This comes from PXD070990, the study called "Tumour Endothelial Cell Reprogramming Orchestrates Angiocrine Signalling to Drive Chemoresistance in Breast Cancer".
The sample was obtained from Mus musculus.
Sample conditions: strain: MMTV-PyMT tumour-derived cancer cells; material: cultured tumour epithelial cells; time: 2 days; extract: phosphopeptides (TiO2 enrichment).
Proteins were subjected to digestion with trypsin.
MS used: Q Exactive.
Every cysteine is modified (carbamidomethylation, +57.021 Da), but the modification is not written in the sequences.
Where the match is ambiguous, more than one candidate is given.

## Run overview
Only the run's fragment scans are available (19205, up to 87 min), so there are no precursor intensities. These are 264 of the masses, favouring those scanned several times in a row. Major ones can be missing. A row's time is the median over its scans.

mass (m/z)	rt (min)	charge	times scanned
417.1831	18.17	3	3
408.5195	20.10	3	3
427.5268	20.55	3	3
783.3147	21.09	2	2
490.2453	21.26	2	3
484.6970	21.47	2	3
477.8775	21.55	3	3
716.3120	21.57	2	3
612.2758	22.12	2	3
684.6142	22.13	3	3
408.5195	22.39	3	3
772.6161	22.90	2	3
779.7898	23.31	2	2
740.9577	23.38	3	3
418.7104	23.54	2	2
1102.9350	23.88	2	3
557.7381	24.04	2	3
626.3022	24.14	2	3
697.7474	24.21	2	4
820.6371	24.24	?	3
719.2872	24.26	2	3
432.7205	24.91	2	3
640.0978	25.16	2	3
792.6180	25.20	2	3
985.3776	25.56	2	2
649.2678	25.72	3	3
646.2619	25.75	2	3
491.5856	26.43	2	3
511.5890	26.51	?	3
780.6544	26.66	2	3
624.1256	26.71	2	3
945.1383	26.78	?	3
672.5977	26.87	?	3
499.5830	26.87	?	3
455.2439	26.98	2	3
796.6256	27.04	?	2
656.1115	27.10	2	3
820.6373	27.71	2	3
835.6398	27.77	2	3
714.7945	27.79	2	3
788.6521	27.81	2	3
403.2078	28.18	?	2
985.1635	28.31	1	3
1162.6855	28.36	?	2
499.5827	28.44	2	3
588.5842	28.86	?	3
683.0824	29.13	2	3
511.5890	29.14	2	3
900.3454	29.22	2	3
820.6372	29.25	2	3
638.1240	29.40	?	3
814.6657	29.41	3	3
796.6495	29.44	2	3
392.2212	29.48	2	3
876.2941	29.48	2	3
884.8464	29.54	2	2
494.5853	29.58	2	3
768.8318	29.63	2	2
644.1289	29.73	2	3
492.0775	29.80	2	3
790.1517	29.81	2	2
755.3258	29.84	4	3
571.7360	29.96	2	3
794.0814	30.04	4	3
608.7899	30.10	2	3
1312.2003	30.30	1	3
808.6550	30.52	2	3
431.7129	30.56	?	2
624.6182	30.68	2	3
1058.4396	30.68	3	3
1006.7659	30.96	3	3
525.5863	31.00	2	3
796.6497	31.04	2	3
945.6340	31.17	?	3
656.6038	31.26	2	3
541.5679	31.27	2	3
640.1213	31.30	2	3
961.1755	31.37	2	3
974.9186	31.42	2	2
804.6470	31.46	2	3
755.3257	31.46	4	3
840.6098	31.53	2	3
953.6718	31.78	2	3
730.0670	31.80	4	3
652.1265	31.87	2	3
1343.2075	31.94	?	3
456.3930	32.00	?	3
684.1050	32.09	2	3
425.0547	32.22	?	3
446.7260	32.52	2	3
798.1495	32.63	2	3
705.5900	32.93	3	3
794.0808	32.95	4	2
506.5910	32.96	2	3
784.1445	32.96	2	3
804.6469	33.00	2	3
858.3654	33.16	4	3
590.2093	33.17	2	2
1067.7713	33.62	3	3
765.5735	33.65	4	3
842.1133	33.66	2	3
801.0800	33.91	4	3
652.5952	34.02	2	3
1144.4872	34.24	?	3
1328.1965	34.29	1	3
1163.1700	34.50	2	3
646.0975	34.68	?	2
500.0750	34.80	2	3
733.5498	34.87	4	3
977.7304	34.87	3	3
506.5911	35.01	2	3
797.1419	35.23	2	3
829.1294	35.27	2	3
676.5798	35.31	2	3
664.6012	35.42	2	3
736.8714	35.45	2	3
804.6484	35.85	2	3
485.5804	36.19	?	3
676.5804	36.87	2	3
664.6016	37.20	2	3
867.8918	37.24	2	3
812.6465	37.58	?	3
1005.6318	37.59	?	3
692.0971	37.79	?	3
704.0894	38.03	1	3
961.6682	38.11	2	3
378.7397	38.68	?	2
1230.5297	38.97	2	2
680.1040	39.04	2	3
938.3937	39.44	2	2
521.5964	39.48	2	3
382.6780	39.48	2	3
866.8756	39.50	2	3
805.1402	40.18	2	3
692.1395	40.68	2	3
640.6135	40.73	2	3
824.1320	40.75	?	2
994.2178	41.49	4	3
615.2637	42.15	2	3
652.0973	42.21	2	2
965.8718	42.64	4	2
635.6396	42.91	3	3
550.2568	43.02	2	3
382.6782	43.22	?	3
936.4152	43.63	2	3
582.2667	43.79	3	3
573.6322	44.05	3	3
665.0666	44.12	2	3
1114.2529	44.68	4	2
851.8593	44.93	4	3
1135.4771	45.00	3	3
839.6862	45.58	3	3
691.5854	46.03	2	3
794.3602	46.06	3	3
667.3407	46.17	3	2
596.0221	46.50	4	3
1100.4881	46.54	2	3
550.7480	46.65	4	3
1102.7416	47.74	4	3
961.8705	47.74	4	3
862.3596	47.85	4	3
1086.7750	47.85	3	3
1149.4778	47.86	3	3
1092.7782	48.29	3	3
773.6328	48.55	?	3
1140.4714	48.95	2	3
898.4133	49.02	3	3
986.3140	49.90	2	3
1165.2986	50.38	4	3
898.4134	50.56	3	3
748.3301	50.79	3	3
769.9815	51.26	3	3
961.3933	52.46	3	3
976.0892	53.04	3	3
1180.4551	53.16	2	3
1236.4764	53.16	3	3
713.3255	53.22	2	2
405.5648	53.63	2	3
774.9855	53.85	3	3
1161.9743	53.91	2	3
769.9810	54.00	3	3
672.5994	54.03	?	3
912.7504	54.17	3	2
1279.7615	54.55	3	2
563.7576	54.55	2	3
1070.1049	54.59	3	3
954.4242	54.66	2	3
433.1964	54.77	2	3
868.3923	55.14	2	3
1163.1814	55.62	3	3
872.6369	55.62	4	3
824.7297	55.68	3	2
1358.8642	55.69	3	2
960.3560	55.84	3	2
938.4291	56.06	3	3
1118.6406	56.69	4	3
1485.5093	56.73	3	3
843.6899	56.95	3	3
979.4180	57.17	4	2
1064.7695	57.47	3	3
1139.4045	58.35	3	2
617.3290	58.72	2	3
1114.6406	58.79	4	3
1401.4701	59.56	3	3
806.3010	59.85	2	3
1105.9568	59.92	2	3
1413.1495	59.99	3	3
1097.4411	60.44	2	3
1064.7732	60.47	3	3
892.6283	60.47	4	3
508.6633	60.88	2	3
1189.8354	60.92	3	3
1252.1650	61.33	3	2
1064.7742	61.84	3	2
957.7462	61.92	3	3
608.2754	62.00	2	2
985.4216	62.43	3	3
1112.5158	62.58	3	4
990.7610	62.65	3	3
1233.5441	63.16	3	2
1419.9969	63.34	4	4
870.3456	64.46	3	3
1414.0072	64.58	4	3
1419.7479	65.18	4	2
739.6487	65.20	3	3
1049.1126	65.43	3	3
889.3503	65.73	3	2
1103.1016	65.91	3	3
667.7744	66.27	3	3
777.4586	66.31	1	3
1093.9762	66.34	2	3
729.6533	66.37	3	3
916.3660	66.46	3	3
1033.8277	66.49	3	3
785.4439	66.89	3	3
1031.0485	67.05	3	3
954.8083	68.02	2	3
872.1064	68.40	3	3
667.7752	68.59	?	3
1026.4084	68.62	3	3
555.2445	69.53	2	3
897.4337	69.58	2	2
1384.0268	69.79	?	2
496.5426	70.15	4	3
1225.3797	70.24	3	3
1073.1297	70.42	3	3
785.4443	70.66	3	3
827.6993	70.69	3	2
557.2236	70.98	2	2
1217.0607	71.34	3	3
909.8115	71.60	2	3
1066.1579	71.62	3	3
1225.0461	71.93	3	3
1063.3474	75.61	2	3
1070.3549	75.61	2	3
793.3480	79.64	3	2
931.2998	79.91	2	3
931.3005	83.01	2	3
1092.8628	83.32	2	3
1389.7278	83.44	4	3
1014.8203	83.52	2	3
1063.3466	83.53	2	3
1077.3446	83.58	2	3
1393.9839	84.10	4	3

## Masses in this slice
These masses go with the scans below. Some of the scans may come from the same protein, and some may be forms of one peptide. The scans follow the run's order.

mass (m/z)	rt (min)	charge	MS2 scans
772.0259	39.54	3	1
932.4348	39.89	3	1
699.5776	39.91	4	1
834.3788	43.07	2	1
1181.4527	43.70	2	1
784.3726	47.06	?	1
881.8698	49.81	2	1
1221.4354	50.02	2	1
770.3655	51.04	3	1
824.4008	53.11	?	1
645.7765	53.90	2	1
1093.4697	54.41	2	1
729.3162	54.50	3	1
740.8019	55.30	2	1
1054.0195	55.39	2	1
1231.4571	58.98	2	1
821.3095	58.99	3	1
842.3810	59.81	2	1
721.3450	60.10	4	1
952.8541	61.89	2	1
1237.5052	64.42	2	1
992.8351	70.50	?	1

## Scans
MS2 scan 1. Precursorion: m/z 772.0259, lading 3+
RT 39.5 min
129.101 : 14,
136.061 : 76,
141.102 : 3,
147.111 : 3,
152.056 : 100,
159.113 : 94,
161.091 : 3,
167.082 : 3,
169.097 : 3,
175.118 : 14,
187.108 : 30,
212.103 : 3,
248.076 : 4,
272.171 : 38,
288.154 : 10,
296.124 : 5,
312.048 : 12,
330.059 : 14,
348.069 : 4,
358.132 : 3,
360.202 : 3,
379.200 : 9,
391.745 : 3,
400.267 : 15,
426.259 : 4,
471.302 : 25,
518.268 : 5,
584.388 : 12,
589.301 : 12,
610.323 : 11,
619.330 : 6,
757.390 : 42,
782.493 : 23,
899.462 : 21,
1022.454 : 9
Top candidate: SVTSDM[Oxidation]QTIEQES[Phospho]PTLAKPR
Assignment confidence: secure, 98%
Fragment matches:
175.118	y1
272.171	y2
400.267	y3
471.302	y4
584.388	y5
782.493	y7
391.745	y7^2
187.108	b2
288.154	b3
426.259	y8-H3PO4^2
619.330	y11-H3PO4^2
169.097	b2-H2O
159.113	a2

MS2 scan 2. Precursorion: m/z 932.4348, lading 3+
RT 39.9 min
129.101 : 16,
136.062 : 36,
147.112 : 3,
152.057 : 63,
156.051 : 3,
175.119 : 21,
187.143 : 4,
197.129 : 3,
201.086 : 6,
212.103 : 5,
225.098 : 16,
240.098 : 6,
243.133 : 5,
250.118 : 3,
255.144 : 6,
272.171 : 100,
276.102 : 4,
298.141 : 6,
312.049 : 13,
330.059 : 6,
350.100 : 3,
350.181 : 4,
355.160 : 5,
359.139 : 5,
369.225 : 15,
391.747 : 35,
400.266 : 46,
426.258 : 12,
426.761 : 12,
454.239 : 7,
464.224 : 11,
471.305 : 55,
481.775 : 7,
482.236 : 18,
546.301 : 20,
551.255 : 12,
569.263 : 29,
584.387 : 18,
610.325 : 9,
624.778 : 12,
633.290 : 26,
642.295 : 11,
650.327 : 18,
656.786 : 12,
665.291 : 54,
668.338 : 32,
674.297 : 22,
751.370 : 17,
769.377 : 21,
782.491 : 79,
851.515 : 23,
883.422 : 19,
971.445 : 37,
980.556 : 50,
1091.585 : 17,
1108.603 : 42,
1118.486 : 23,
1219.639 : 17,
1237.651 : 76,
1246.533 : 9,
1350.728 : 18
Compared with scan 1, this peptide measures about 481.23 Da heavier. Recurring here: scan 1's y1, y2, y3, y4, y5, y7 and y7^2. Moved by the same mass: scan 1's b2 to 668.338 (b7 here), b3 to 769.377 (b8 here).
Top candidate: SGISHSVTSDM[Oxidation]QTIEQES[Phospho]PTLAKPR
Assignment confidence: secure, 99%
Fragment matches:
175.119	y1
272.171	y2
400.266	y3
471.305	y4
584.387	y5
782.491	y7
391.747	y7^2
482.236	b5
569.263	b6
668.338	b7
769.377	b8
971.445	b10
1118.486	b11
1246.533	b12
674.297	b13^2
255.144	y2-NH3
851.515	y8-H3PO4
426.258	y8-H3PO4^2
980.556	y9-H3PO4
1108.603	y10-H3PO4
1237.651	y11-H3PO4
1350.728	y12-H3PO4
464.224	b5-H2O
551.255	b6-H2O
650.327	b7-H2O
751.370	b8-H2O
665.291	b13-H2O^2
454.239	a5
225.098	internal SH
243.133	internal IE
276.102	internal M[Oxidation]Q
350.100	internal SDM[Oxidation]
426.761	y8-H3PO4^2+i

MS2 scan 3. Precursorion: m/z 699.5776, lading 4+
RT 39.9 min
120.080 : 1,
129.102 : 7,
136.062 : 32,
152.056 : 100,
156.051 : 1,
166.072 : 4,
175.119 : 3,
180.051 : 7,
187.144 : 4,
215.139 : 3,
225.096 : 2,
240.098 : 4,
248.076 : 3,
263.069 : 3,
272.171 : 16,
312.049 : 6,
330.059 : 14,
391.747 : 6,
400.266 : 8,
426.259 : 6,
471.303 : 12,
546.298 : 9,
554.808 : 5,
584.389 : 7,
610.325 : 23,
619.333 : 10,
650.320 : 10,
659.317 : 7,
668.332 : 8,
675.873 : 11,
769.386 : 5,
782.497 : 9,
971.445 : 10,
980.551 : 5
The same neutral mass as scan 2, in a different charge state and at about the same time. Recurring here: that scan's b10, y1, y2, y3, y4, y5, y7 and y7^2.
Top candidate: SGISHSVTSDM[Oxidation]QTIEQES[Phospho]PTLAKPR
Assignment confidence: secure, 99%
Fragment matches:
175.119	y1
272.171	y2
400.266	y3
471.303	y4
584.389	y5
782.497	y7
391.747	y7^2
668.332	b7
769.386	b8
971.445	b10
426.259	y8-H3PO4^2
980.551	y9-H3PO4
554.808	y10-H3PO4^2
619.333	y11-H3PO4^2
659.317	y11-H2O^2
675.873	y12-H3PO4^2
650.320	b7-H2O

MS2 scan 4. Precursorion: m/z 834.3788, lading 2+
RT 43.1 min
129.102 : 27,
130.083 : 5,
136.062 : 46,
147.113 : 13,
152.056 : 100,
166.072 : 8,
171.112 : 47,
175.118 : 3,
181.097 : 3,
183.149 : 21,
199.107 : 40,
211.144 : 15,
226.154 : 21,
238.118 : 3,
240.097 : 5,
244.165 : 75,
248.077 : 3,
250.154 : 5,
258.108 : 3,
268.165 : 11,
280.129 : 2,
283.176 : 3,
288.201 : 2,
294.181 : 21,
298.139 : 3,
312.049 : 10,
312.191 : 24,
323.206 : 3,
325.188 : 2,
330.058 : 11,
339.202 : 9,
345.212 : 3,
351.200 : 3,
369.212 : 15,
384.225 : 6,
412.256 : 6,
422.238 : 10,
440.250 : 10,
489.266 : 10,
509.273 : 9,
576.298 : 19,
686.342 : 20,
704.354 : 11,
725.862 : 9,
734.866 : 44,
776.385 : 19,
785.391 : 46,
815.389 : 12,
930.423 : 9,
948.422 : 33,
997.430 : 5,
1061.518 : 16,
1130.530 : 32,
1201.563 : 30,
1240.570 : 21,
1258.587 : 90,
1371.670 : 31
Top candidate: TPLGAS[Phospho]LDEQSSGTPK
Assignment confidence: secure, 99%
Fragment matches:
147.113	y1
244.165	y2
345.212	y3
489.266	y5
576.298	y6
704.354	y7
948.422	y9
1061.518	y10
199.107	b2
312.191	b3
369.212	b4
440.250	b5
129.102	y1-H2O
226.154	y2-H2O
384.225	y4-H2O
686.342	y7-H2O
815.389	y8-H2O
930.423	y9-H2O
1130.530	y11-H3PO4
1201.563	y12-H3PO4
1258.587	y13-H3PO4
1371.670	y14-H3PO4
734.866	y15-H3PO4^2
181.097	b2-H2O
294.181	b3-H2O
351.200	b4-H2O
422.238	b5-H2O
509.273	b6-H3PO4
171.112	a2
412.256	a5
785.391	precursor-H3PO4^2
183.149	internal PL-CO
211.144	internal PL
240.097	internal EQ-H2O
258.108	internal EQ
268.165	internal PLG
339.202	internal PLGA

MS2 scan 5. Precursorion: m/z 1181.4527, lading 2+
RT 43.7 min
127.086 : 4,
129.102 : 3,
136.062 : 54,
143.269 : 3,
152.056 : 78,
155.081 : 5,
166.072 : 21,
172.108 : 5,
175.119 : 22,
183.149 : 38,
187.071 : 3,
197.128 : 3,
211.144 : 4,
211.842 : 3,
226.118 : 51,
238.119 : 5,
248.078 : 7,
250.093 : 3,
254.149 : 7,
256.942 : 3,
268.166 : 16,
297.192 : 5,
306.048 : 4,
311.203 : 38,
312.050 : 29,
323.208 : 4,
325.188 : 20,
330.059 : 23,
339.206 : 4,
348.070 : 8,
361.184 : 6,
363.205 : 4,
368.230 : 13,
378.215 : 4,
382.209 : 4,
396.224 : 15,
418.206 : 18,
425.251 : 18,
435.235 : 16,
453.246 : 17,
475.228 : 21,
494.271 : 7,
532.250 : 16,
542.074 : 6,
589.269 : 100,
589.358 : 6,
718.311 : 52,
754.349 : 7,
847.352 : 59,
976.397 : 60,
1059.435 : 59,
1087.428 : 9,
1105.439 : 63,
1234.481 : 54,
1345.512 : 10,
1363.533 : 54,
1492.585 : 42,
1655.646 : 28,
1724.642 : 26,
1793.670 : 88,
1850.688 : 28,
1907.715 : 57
Top candidate: AGPLGGSS[Phospho]YEEEEEEEGGGGGER
Assignment confidence: probable, 90%
Next best: AGPLGGS[Phospho]SYEEEEEEEGGGGGER (outside chance, 10%)
Fragment matches (first sequence):
175.119	y1
361.184	y3
418.206	y4
475.228	y5
532.250	y6
589.269	y7
718.311	y8
847.352	y9
976.397	y10
1105.439	y11
1234.481	y12
1363.533	y13
1492.585	y14
1655.646	y15
226.118	b3
339.206	b4
396.224	b5
453.246	b6
1087.428	y11-H2O
1345.512	y13-H2O
1724.642	y16-H3PO4
378.215	b5-H2O
435.235	b6-H2O
368.230	a5
425.251	a6
127.086	internal GP-CO
155.081	internal GP
183.149	internal PL-CO
187.071	internal EG
211.144	internal PL
268.166	internal GPL
325.188	internal GPLG

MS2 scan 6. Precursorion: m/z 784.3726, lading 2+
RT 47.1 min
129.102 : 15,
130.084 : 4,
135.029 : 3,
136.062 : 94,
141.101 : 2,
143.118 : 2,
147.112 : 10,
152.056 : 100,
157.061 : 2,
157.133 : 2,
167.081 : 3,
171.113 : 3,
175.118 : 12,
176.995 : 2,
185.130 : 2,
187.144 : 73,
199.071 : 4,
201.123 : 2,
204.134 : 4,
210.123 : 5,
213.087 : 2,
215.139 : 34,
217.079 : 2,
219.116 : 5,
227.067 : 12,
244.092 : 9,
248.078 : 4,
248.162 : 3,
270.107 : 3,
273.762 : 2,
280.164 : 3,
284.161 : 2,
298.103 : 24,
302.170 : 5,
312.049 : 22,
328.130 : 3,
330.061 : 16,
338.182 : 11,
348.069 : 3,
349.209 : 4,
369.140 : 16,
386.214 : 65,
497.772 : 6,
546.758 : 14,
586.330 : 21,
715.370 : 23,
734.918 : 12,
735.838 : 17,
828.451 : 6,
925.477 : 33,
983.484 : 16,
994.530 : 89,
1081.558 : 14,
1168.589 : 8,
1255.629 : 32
Top candidate: TISSSPS[Phospho]IESLPGGR
Assignment confidence: secure, 99%
Fragment matches:
175.118	y1
386.214	y4
586.330	y6
715.370	y7
828.451	y8
546.758	y10^2
215.139	b2
302.170	b3
994.530	y10-H3PO4
497.772	y10-H3PO4^2
1081.558	y11-H3PO4
1168.589	y12-H3PO4
1255.629	y13-H3PO4
284.161	b3-H2O
187.144	a2
199.071	internal ES-H2O
201.123	internal IS
217.079	internal ES

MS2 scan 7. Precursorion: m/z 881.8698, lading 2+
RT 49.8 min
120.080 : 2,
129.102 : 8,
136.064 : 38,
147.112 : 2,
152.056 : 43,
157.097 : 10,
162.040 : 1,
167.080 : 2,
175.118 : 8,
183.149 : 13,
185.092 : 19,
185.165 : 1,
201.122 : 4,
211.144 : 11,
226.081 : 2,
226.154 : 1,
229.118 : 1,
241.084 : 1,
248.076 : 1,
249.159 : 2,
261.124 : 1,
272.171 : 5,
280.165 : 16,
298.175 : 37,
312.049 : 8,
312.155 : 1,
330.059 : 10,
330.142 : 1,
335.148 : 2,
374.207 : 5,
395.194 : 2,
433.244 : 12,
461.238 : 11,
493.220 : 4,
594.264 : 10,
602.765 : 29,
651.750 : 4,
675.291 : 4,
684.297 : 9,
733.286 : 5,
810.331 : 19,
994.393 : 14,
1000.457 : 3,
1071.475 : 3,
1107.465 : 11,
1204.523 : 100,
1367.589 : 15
Top candidate: SPIYPLS[Phospho]DSETSACR
Assignment confidence: secure, 98%
Fragment matches:
175.118	y1
335.148	y2
493.220	y4
594.264	y5
810.331	y7
651.750	y11^2
733.286	y12^2
185.092	b2
298.175	b3
461.238	b4
994.393	y9-H3PO4
1107.465	y10-H3PO4
1204.523	y11-H3PO4
602.765	y11-H3PO4^2
1367.589	y12-H3PO4
684.297	y12-H3PO4^2
167.080	b2-H2O
280.165	b3-H2O
157.097	a2
433.244	a4
183.149	internal PI-CO
211.144	internal PI
261.124	internal YP
374.207	internal PIY

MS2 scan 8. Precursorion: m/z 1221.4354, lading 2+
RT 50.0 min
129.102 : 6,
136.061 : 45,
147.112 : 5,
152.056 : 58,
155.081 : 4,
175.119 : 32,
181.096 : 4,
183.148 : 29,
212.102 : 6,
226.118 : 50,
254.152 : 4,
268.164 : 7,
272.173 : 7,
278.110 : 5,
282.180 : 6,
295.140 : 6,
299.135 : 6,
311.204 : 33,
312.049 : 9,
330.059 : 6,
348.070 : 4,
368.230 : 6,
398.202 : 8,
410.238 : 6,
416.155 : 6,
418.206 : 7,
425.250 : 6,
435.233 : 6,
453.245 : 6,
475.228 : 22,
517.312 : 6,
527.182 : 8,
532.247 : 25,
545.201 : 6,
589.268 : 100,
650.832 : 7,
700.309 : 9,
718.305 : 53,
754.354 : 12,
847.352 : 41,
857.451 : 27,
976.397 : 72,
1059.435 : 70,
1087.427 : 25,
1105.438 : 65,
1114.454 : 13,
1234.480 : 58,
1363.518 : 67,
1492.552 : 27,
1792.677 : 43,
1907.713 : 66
Relative to scan 5, this peptide measures about 79.97 Da heavier. The peaks in common include scan 5's y6, y7, y8, y9, y10, y11, y12 and y13.
Top candidate: AGPLGGS[Phospho]S[Phospho]YEEEEEEEGGGGGER
Assignment confidence: favoured, 65%
Next best: AGPLGGSS[Phospho]Y[Phospho]EEEEEEEGGGGGER (outside chance, 15%); AGPLGGS[Phospho]SY[Phospho]EEEEEEEGGGGGER (outside chance, 15%)
Fragment matches (first sequence):
175.119	y1
418.206	y4
475.228	y5
532.247	y6
589.268	y7
718.305	y8
847.352	y9
976.397	y10
1105.438	y11
1234.480	y12
1363.518	y13
1492.552	y14
226.118	b3
453.245	b6
700.309	y8-H2O
1087.427	y11-H2O
435.233	b6-H2O
425.250	a6
155.081	internal GP
268.164	internal GPL

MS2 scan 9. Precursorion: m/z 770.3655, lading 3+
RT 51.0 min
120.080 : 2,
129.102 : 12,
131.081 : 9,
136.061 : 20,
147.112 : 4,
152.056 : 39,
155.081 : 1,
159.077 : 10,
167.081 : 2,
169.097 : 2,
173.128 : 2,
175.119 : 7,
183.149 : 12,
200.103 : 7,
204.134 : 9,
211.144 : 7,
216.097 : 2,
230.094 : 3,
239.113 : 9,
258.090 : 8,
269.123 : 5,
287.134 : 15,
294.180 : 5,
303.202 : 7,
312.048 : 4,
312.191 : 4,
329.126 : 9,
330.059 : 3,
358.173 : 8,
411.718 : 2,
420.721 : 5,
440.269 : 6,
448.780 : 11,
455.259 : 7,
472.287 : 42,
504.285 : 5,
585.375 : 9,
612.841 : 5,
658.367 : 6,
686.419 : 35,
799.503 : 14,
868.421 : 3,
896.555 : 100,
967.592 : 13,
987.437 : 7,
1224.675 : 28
Top candidate: SAQASS[Phospho]SEKEPCAPLTIPSIR
Assignment confidence: uncertain, 40%
Next best: SAQAS[Phospho]SSEKEPCAPLTIPSIR (outside chance, 30%); SAQASSS[Phospho]EKEPCAPLTIPSIR (outside chance, 30%)
Fragment matches (first sequence):
175.119	y1
472.287	y4
585.375	y5
686.419	y6
799.503	y7
896.555	y8
448.780	y8^2
967.592	y9
1224.675	y11
612.841	y11^2
159.077	b2
287.134	b3
358.173	b4
455.259	y4-NH3
440.269	y8-NH3^2
269.123	b3-H2O
987.437	b10-H3PO4
131.081	a2
169.097	internal AP
183.149	internal PL-CO
200.103	internal AQ
211.144	internal PL
230.094	internal PC-CO
258.090	internal PC
294.180	internal PLT-H2O
312.191	internal PLT
329.126	internal PCA

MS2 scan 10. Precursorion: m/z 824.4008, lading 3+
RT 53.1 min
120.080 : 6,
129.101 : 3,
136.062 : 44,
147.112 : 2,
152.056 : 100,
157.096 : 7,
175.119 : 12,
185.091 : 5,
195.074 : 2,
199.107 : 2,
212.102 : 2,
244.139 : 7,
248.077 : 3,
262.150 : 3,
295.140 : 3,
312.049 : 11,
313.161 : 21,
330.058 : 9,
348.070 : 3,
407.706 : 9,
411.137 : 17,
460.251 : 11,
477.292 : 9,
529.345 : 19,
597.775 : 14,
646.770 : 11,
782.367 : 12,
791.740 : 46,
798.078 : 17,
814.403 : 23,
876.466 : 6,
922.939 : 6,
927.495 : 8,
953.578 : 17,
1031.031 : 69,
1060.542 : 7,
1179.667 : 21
Top candidate: SRS[Phospho]PPDRDATEPEPLVDQLIR
Assignment confidence: probable, 90%
Fragment matches:
175.119	y1
529.345	y4
953.578	y8
477.292	y8^2
1179.667	y10
876.466	y15^2
1031.031	y18^2
244.139	b2
411.137	b3
646.770	b11^2
313.161	b3-H3PO4
597.775	b11-H3PO4^2
922.939	b17-H3PO4^2
791.740	precursor-H3PO4^3

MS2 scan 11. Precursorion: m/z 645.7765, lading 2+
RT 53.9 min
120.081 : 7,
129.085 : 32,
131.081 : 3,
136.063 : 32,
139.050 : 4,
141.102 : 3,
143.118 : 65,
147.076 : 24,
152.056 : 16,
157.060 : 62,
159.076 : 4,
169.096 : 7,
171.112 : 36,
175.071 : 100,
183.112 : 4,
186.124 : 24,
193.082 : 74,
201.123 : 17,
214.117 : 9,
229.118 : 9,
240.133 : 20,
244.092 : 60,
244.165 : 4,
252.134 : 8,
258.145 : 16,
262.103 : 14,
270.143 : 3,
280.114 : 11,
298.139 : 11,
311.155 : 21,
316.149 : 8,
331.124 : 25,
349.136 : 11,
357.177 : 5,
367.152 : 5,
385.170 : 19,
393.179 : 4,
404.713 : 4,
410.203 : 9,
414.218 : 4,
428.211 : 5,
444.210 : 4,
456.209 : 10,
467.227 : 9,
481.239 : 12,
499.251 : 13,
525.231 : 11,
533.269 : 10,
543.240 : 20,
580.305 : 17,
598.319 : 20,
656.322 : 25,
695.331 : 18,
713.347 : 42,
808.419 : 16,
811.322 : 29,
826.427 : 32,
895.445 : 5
Top candidate: GLSAST[Phospho]VDLSSSS
Assignment confidence: uncertain, 50%
Next best: GLSAS[Phospho]TVDLSSSS (uncertain, 45%)
Fragment matches (first sequence):
193.082	y2
280.114	y3
171.112	b2
258.145	b3
811.322	b8
175.071	y2-H2O
262.103	y3-H2O
349.136	y4-H2O
240.133	b3-H2O
499.251	b6-H3PO4
598.319	b7-H3PO4
713.347	b8-H3PO4
826.427	b9-H3PO4
143.118	a2
131.081	internal SA-CO
159.076	internal SA
183.112	internal LS-H2O
201.123	internal LS
229.118	internal DL
298.139	internal DLS-H2O
316.149	internal DLS

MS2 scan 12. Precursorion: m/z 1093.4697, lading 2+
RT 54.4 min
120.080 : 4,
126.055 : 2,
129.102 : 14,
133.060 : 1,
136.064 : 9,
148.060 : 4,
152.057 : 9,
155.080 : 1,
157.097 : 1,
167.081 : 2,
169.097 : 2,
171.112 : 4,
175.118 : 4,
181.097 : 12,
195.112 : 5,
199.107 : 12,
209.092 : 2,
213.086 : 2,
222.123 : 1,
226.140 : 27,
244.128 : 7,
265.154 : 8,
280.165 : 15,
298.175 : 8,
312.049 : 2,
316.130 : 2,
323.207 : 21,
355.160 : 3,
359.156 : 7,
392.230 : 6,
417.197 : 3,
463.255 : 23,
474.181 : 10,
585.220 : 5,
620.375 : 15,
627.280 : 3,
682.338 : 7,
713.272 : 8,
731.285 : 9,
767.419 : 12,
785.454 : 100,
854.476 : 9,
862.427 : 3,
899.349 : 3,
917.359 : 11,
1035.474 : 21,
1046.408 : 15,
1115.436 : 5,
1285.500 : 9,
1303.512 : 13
Top candidate: DKDDQEWESTS[Phospho]PPKPTVF
Assignment confidence: probable, 90%
Next best: DKDDQEWES[Phospho]TSPPKPTVF (outside chance, 10%)
Fragment matches (first sequence):
265.154	y2
463.255	y4
785.454	y7
244.128	b2
359.156	b3
474.181	b4
731.285	b6
917.359	b7
1046.408	b8
854.476	y8-H3PO4
585.220	b5-NH3
713.272	b6-H2O
899.349	b7-H2O
1115.436	b9-H2O
1303.512	b11-H3PO4
171.112	internal PT-CO
181.097	internal PT-H2O
195.112	internal PP
199.107	internal PT
280.165	internal PTV-H2O
298.175	internal PTV
316.130	internal EW
323.207	internal PPK
620.375	internal PPKPTV
120.080	imm(F)

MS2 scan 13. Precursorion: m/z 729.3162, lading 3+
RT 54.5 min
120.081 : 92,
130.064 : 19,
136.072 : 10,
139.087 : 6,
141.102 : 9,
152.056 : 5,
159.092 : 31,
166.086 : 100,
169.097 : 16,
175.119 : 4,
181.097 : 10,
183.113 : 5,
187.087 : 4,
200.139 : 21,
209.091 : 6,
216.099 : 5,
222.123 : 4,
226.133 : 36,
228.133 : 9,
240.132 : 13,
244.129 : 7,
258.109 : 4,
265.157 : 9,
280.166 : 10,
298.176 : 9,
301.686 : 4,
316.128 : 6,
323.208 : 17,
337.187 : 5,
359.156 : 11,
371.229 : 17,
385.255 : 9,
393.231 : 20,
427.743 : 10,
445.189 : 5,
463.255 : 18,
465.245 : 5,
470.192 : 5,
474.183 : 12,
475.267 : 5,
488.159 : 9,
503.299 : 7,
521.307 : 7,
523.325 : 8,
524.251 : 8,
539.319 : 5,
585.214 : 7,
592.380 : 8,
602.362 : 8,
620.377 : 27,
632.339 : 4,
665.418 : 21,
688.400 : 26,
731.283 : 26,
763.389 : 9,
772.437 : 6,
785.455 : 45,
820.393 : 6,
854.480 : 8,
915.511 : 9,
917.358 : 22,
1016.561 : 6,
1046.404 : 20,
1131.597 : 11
The same neutral mass as scan 12, at another charge and at about the same time. The peaks in common include scan 12's b3, b4, b6, b7, b8, y2, y4 and y7.
Top candidate: DKDDQEWESTS[Phospho]PPKPTVF
Assignment confidence: probable, 90%
Next best: DKDDQEWES[Phospho]TSPPKPTVF (outside chance, 5%)
Fragment matches (first sequence):
166.086	y1
265.157	y2
463.255	y4
688.400	y6
785.455	y7
393.231	y7^2
244.129	b2
359.156	b3
474.183	b4
731.283	b6
917.358	b7
1046.404	b8
854.480	y8-H3PO4
427.743	y8-H3PO4^2
585.214	b5-NH3
258.109	internal QE
280.166	internal PTV-H2O
298.176	internal PTV
316.128	internal EW
323.208	internal PPK
488.159	internal DDQE
521.307	internal PPKPT
523.325	internal PKPTV
620.377	internal PPKPTV
120.081	imm(F)
159.092	imm(W)

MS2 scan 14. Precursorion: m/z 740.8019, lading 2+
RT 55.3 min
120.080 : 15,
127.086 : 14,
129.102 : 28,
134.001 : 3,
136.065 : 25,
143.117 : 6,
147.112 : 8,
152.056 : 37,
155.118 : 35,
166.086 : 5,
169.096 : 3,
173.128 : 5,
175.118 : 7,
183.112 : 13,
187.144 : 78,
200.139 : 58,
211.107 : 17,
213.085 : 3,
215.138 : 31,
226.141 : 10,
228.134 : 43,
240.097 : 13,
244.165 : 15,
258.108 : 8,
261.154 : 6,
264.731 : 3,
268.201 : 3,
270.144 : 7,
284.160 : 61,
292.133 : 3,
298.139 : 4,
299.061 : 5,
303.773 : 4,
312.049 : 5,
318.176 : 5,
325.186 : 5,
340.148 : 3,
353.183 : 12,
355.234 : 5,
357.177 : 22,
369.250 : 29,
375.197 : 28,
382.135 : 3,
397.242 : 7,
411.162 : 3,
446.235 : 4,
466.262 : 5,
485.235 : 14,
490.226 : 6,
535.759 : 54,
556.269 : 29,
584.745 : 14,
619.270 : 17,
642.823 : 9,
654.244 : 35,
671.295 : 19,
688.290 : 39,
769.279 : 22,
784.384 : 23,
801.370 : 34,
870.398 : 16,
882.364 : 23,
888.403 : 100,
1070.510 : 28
Top candidate: TLS[Phospho]ISLS[Phospho]EDGGGGK
Assignment confidence: secure, 99%
Fragment matches:
147.112	y1
261.154	y3
318.176	y4
375.197	y5
490.226	y6
619.270	y7
215.138	b2
382.135	b3
129.102	y1-H2O
688.290	y8-H3PO4
801.370	y9-H3PO4
888.403	y10-H3PO4
584.745	y12-H3PO4^2
284.160	b3-H3PO4
397.242	b4-H3PO4
187.144	a2

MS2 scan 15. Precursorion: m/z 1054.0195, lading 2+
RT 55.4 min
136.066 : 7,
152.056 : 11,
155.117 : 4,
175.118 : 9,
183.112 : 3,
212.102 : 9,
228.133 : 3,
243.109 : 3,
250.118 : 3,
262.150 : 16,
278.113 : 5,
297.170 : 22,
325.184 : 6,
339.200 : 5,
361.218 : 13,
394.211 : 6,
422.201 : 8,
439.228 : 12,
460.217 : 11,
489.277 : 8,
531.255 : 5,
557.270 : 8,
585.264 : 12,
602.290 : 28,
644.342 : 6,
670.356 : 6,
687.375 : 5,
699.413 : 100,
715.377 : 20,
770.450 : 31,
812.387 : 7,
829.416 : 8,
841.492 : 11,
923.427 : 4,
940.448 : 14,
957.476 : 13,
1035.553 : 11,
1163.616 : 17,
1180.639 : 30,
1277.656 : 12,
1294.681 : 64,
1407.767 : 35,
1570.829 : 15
Top candidate: AAS[Phospho]LNYLNQPNAAPLQVSR
Assignment confidence: secure, 99%
Fragment matches:
175.118	y1
262.150	y2
361.218	y3
489.277	y4
699.413	y6
770.450	y7
841.492	y8
1180.639	y11
1294.681	y12
1407.767	y13
1570.829	y14
1035.553	y10-NH3
1163.616	y11-NH3
1277.656	y12-NH3
212.102	b3-H3PO4
325.184	b4-H3PO4
439.228	b5-H3PO4
602.290	b6-H3PO4
715.377	b7-H3PO4
829.416	b8-H3PO4
957.476	b9-H3PO4
228.133	internal LN
243.109	internal NQ
250.118	internal NY-CO
278.113	internal NY
339.200	internal PLQ

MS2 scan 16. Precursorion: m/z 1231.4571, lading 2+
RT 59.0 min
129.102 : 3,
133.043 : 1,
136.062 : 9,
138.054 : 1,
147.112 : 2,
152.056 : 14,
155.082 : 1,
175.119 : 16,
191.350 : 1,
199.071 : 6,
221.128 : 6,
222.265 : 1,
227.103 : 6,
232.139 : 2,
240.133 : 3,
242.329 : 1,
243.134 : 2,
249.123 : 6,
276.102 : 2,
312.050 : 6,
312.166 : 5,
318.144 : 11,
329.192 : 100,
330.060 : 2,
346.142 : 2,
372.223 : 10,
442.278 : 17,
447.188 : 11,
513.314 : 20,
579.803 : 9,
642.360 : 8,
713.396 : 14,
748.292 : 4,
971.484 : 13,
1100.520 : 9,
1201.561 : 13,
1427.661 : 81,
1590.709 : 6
Top candidate: TFS[Phospho]ECS[Phospho]YPETEEEAEALPGR
Assignment confidence: probable, 85%
Next best: TFS[Phospho]ECSY[Phospho]PETEEEAEALPGR (outside chance, 10%)
Fragment matches (first sequence):
175.119	y1
232.139	y2
329.192	y3
442.278	y4
513.314	y5
642.360	y6
713.396	y7
971.484	y9
1100.520	y10
1201.561	y11
1427.661	y13
1590.709	y14
249.123	b2
312.166	y3-NH3
318.144	b3-H3PO4
447.188	b4-H3PO4
221.128	a2
155.082	internal PG
227.103	internal PE
133.043	imm(C(cam))

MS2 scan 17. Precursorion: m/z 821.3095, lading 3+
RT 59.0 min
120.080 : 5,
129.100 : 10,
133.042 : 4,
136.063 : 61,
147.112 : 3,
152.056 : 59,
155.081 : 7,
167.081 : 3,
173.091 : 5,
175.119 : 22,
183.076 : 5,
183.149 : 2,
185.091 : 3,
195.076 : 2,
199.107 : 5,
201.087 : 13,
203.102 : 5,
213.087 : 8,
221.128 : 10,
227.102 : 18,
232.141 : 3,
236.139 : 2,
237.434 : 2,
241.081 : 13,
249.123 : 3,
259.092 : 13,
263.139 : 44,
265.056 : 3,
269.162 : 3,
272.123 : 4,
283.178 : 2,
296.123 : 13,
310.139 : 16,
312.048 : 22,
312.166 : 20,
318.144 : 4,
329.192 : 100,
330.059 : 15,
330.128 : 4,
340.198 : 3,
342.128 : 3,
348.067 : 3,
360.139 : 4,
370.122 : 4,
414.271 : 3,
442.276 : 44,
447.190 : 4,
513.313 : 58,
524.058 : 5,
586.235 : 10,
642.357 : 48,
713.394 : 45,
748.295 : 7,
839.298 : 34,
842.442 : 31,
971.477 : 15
Top candidate: TFS[Phospho]ECS[Phospho]YPETEEEAEALPGR
Assignment confidence: outside chance, 30%
Next best: TFSECS[Phospho]YPET[Phospho]EEEAEALPGR (outside chance, 30%); TFS[Phospho]ECSYPET[Phospho]EEEAEALPGR (outside chance, 15%); TFSECS[Phospho]Y[Phospho]PETEEEAEALPGR (outside chance, 10%)
Fragment matches (first sequence):
175.119	y1
232.141	y2
329.192	y3
442.276	y4
513.313	y5
642.357	y6
713.394	y7
842.442	y8
971.477	y9
249.123	b2
312.166	y3-NH3
318.144	b3-H3PO4
447.190	b4-H3PO4
221.128	a2
155.081	internal PG
173.091	internal EA-CO
183.076	internal EA-H2O
199.107	internal PE-CO
201.087	internal EA
227.102	internal PE
241.081	internal EE-H2O
259.092	internal EE
272.123	internal AEA
330.128	internal EEA
342.128	internal ETE-H2O
360.139	internal ETE
586.235	internal PETEE
120.080	imm(F)
133.042	imm(C(cam))

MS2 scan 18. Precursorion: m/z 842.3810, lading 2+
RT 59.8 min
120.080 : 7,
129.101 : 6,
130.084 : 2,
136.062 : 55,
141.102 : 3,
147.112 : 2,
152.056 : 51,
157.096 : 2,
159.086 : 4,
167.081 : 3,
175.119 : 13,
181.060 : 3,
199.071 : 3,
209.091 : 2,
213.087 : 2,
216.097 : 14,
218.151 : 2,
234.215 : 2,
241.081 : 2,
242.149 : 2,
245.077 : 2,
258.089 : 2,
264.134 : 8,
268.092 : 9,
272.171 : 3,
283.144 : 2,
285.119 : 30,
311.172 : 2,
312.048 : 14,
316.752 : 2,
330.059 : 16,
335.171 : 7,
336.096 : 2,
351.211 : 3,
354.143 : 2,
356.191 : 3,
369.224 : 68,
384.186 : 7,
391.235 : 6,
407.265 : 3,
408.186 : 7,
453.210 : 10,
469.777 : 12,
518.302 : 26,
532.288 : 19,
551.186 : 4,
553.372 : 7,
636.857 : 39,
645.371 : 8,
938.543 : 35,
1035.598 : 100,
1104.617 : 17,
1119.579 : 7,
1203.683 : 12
Top candidate: SQS[Phospho]VS[Phospho]PPPVLYPPR
Assignment confidence: secure, 98%
Fragment matches:
175.119	y1
272.171	y2
369.224	y3
532.288	y4
645.371	y5
938.543	y8
469.777	y8^2
1035.598	y9
518.302	y9^2
216.097	b2
351.211	y3-H2O
1104.617	y10-H3PO4
1203.683	y11-H3PO4
199.071	b2-NH3
285.119	b3-H3PO4
384.186	b4-H3PO4
551.186	b5-H3PO4
391.235	internal PPPV
407.265	internal PPVL

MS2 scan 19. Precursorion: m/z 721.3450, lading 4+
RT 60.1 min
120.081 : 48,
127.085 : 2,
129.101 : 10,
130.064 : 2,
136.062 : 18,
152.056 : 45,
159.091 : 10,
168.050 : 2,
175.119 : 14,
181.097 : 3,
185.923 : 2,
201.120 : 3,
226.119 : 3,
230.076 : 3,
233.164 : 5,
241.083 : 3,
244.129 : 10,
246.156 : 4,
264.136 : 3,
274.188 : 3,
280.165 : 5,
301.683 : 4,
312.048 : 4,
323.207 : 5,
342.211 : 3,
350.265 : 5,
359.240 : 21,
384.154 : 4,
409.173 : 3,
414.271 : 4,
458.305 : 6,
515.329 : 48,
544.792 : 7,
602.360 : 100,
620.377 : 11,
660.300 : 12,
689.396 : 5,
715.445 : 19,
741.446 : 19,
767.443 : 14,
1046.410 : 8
Relative to scan 13, this peptide measures about 696.42 Da heavier. The peaks in common include scan 13's b2 and b8. Moved by the same mass, divided by the ion's charge: scan 13's y7^2 to 741.446 (y14^2 here).
Top candidate: DKDDQEWESTS[Phospho]PPKPTVFISGVIAR
Assignment confidence: favoured, 70%
Next best: DKDDQEWES[Phospho]TSPPKPTVFISGVIAR (outside chance, 15%); DKDDQEWEST[Phospho]SPPKPTVFISGVIAR (outside chance, 5%)
Fragment matches (first sequence):
175.119	y1
246.156	y2
359.240	y3
458.305	y4
515.329	y5
602.360	y6
301.683	y6^2
715.445	y7
741.446	y14^2
244.129	b2
1046.410	b8
342.211	y3-NH3
226.119	b2-H2O
323.207	internal PPK
620.377	internal PPKPTV
120.081	imm(F)
159.091	imm(W)

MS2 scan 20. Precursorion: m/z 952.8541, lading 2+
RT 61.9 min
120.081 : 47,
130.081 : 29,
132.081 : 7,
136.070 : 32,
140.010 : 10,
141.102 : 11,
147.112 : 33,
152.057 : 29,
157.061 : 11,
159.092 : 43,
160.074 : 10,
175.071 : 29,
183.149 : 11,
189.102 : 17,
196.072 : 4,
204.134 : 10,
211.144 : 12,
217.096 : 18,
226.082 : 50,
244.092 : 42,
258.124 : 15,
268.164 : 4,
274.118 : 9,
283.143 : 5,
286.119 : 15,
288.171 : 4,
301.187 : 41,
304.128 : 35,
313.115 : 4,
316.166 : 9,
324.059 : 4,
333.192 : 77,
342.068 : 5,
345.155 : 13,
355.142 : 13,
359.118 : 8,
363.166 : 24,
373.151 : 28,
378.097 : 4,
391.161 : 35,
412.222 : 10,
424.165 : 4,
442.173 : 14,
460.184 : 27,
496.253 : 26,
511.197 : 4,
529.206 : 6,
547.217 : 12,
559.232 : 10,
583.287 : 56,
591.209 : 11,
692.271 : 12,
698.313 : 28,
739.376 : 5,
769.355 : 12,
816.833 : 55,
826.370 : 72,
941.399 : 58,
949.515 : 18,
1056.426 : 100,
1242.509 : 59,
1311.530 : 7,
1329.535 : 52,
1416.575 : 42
Top candidate: SSS[Phospho]FSSWDDGADSYWK
Assignment confidence: probable, 95%
Fragment matches:
147.112	y1
333.192	y2
496.253	y3
583.287	y4
698.313	y5
769.355	y6
826.370	y7
941.399	y8
1056.426	y9
1242.509	y10
1329.535	y11
1416.575	y12
175.071	b2
342.068	b3
316.166	y2-NH3
1311.530	y11-H2O
816.833	y14-H3PO4^2
157.061	b2-H2O
244.092	b3-H3PO4
324.059	b3-H2O
391.161	b4-H3PO4
274.118	internal SW
359.118	internal DDGA
120.081	imm(F)
159.092	imm(W)

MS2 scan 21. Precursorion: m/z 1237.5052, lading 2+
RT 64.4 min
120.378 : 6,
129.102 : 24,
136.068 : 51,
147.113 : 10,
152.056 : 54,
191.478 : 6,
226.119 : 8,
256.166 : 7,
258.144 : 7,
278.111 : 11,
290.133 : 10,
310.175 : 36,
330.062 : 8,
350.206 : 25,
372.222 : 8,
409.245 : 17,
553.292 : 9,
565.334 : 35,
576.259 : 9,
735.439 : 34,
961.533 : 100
Top candidate: ATYGGLS[Phospho]S[Phospho]EDENEPEGLGVVYK
Assignment confidence: outside chance, 35%
Next best: ATY[Phospho]GGLS[Phospho]SEDENEPEGLGVVYK (outside chance, 15%); AT[Phospho]YGGLS[Phospho]SEDENEPEGLGVVYK (outside chance, 15%); ATY[Phospho]GGLSS[Phospho]EDENEPEGLGVVYK (outside chance, 10%)
Fragment matches (first sequence):
147.113	y1
310.175	y2
409.245	y3
565.334	y5
735.439	y7
961.533	y9
129.102	y1-H2O
256.166	internal GVV
278.111	internal YGG

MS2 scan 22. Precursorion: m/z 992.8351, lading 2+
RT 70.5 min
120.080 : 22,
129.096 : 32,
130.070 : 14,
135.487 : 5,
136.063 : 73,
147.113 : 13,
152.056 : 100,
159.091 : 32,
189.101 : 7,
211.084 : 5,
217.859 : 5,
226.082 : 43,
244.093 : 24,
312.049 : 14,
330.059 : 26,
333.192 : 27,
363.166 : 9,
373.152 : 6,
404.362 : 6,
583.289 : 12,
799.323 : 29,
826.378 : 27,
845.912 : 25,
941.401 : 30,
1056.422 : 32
Top candidate: SSS[Phospho]FS[Phospho]SWDDGADSYWK
Assignment confidence: outside chance, 15%
Next best: SSS[Phospho]FSS[Phospho]WDDGADSYWK (outside chance, 15%); SS[Phospho]SFS[Phospho]SWDDGADSYWK (outside chance, 15%); SSSFS[Phospho]S[Phospho]WDDGADSYWK (outside chance, 10%)
Fragment matches (first sequence):
147.113	y1
333.192	y2
583.289	y4
826.378	y7
941.401	y8
1056.422	y9
244.093	b3-H3PO4
120.080	imm(F)
159.091	imm(W)

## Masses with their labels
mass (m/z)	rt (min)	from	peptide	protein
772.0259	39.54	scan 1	SVTSDM[Oxidation]QTIEQES[Phospho]PTLAKPR	Arfgap3
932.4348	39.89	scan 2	SGISHSVTSDM[Oxidation]QTIEQES[Phospho]PTLAKPR	Arfgap3
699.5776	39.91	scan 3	SGISHSVTSDM[Oxidation]QTIEQES[Phospho]PTLAKPR	Arfgap3
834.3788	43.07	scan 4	TPLGAS[Phospho]LDEQSSGTPK	Itprid2
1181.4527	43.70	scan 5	AGPLGGSS[Phospho]YEEEEEEEGGGGGER (site uncertain)	Nectin1
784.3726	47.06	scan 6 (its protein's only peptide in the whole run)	TISSSPS[Phospho]IESLPGGR	Tbc1d5 (rests on one peptide)
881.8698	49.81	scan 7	SPIYPLS[Phospho]DSETSACR	Dennd2b
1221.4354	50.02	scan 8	AGPLGGS[Phospho]S[Phospho]YEEEEEEEGGGGGER (site uncertain)	Nectin1
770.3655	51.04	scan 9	SAQASS[Phospho]SEKEPCAPLTIPSIR (site uncertain)	Itprid2
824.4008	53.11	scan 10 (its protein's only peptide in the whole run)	SRS[Phospho]PPDRDATEPEPLVDQLIR	Fbxw8 (rests on one peptide)
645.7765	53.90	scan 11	GLSAST[Phospho]VDLSSSS (site uncertain)	Klc4
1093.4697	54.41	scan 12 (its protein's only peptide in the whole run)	DKDDQEWESTS[Phospho]PPKPTVF (site uncertain)	Dap (rests on one peptide)
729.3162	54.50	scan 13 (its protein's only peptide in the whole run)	DKDDQEWESTS[Phospho]PPKPTVF (site uncertain)	Dap (rests on one peptide)
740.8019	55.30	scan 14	TLS[Phospho]ISLS[Phospho]EDGGGGK	Itprid2
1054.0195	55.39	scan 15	AAS[Phospho]LNYLNQPNAAPLQVSR	Klc4
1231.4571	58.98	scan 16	TFS[Phospho]ECS[Phospho]YPETEEEAEALPGR (site uncertain)	Dennd2b
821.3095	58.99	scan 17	TFS[Phospho]ECS[Phospho]YPETEEEAEALPGR (site uncertain)	Dennd2b
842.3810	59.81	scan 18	SQS[Phospho]VS[Phospho]PPPVLYPPR	Dennd2b
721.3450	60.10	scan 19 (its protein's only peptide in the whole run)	DKDDQEWESTS[Phospho]PPKPTVFISGVIAR (site uncertain)	Dap (rests on one peptide)
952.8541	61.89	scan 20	SSS[Phospho]FSSWDDGADSYWK	Arfgap3
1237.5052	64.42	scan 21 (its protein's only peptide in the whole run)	ATYGGLS[Phospho]S[Phospho]EDENEPEGLGVVYK (only a guess)	Rnf113a1, if the peptide is right (rests on one peptide)
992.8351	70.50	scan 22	SSS[Phospho]FS[Phospho]SWDDGADSYWK (only a guess)	Arfgap3, if the peptide is right

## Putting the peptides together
- Scans 1, 2, 3 and 20: 3 peptides of ADP-ribosylation factor GTPase-activating protein 3 (Arfgap3, Q9D8S3). These scans cover residues 314-338 and 372-387 of its 523 residues. Scan 22 may belong here too.
- Scans 4, 9 and 14: 3 peptides of Protein ITPRID2 (Itprid2, Q922B9). These scans cover residues 85-100, 324-337 and 436-456 of its 1252 residues.
- Scans 7, 16, 17 and 18: 3 peptides of DENN domain-containing protein 2B (Dennd2b, Q924W7). These scans cover residues 28-56 and 228-247 of its 1134 residues.
- Scans 11 and 15: 2 peptides of Kinesin light chain 4 (Klc4, Q9DBS5). These scans cover residues 588-619 of its 619 residues.
- Scans 12, 13 and 19: 2 peptides of Death-associated protein 1 (Dap, Q91XC8). These scans cover residues 41-65 of its 102 residues.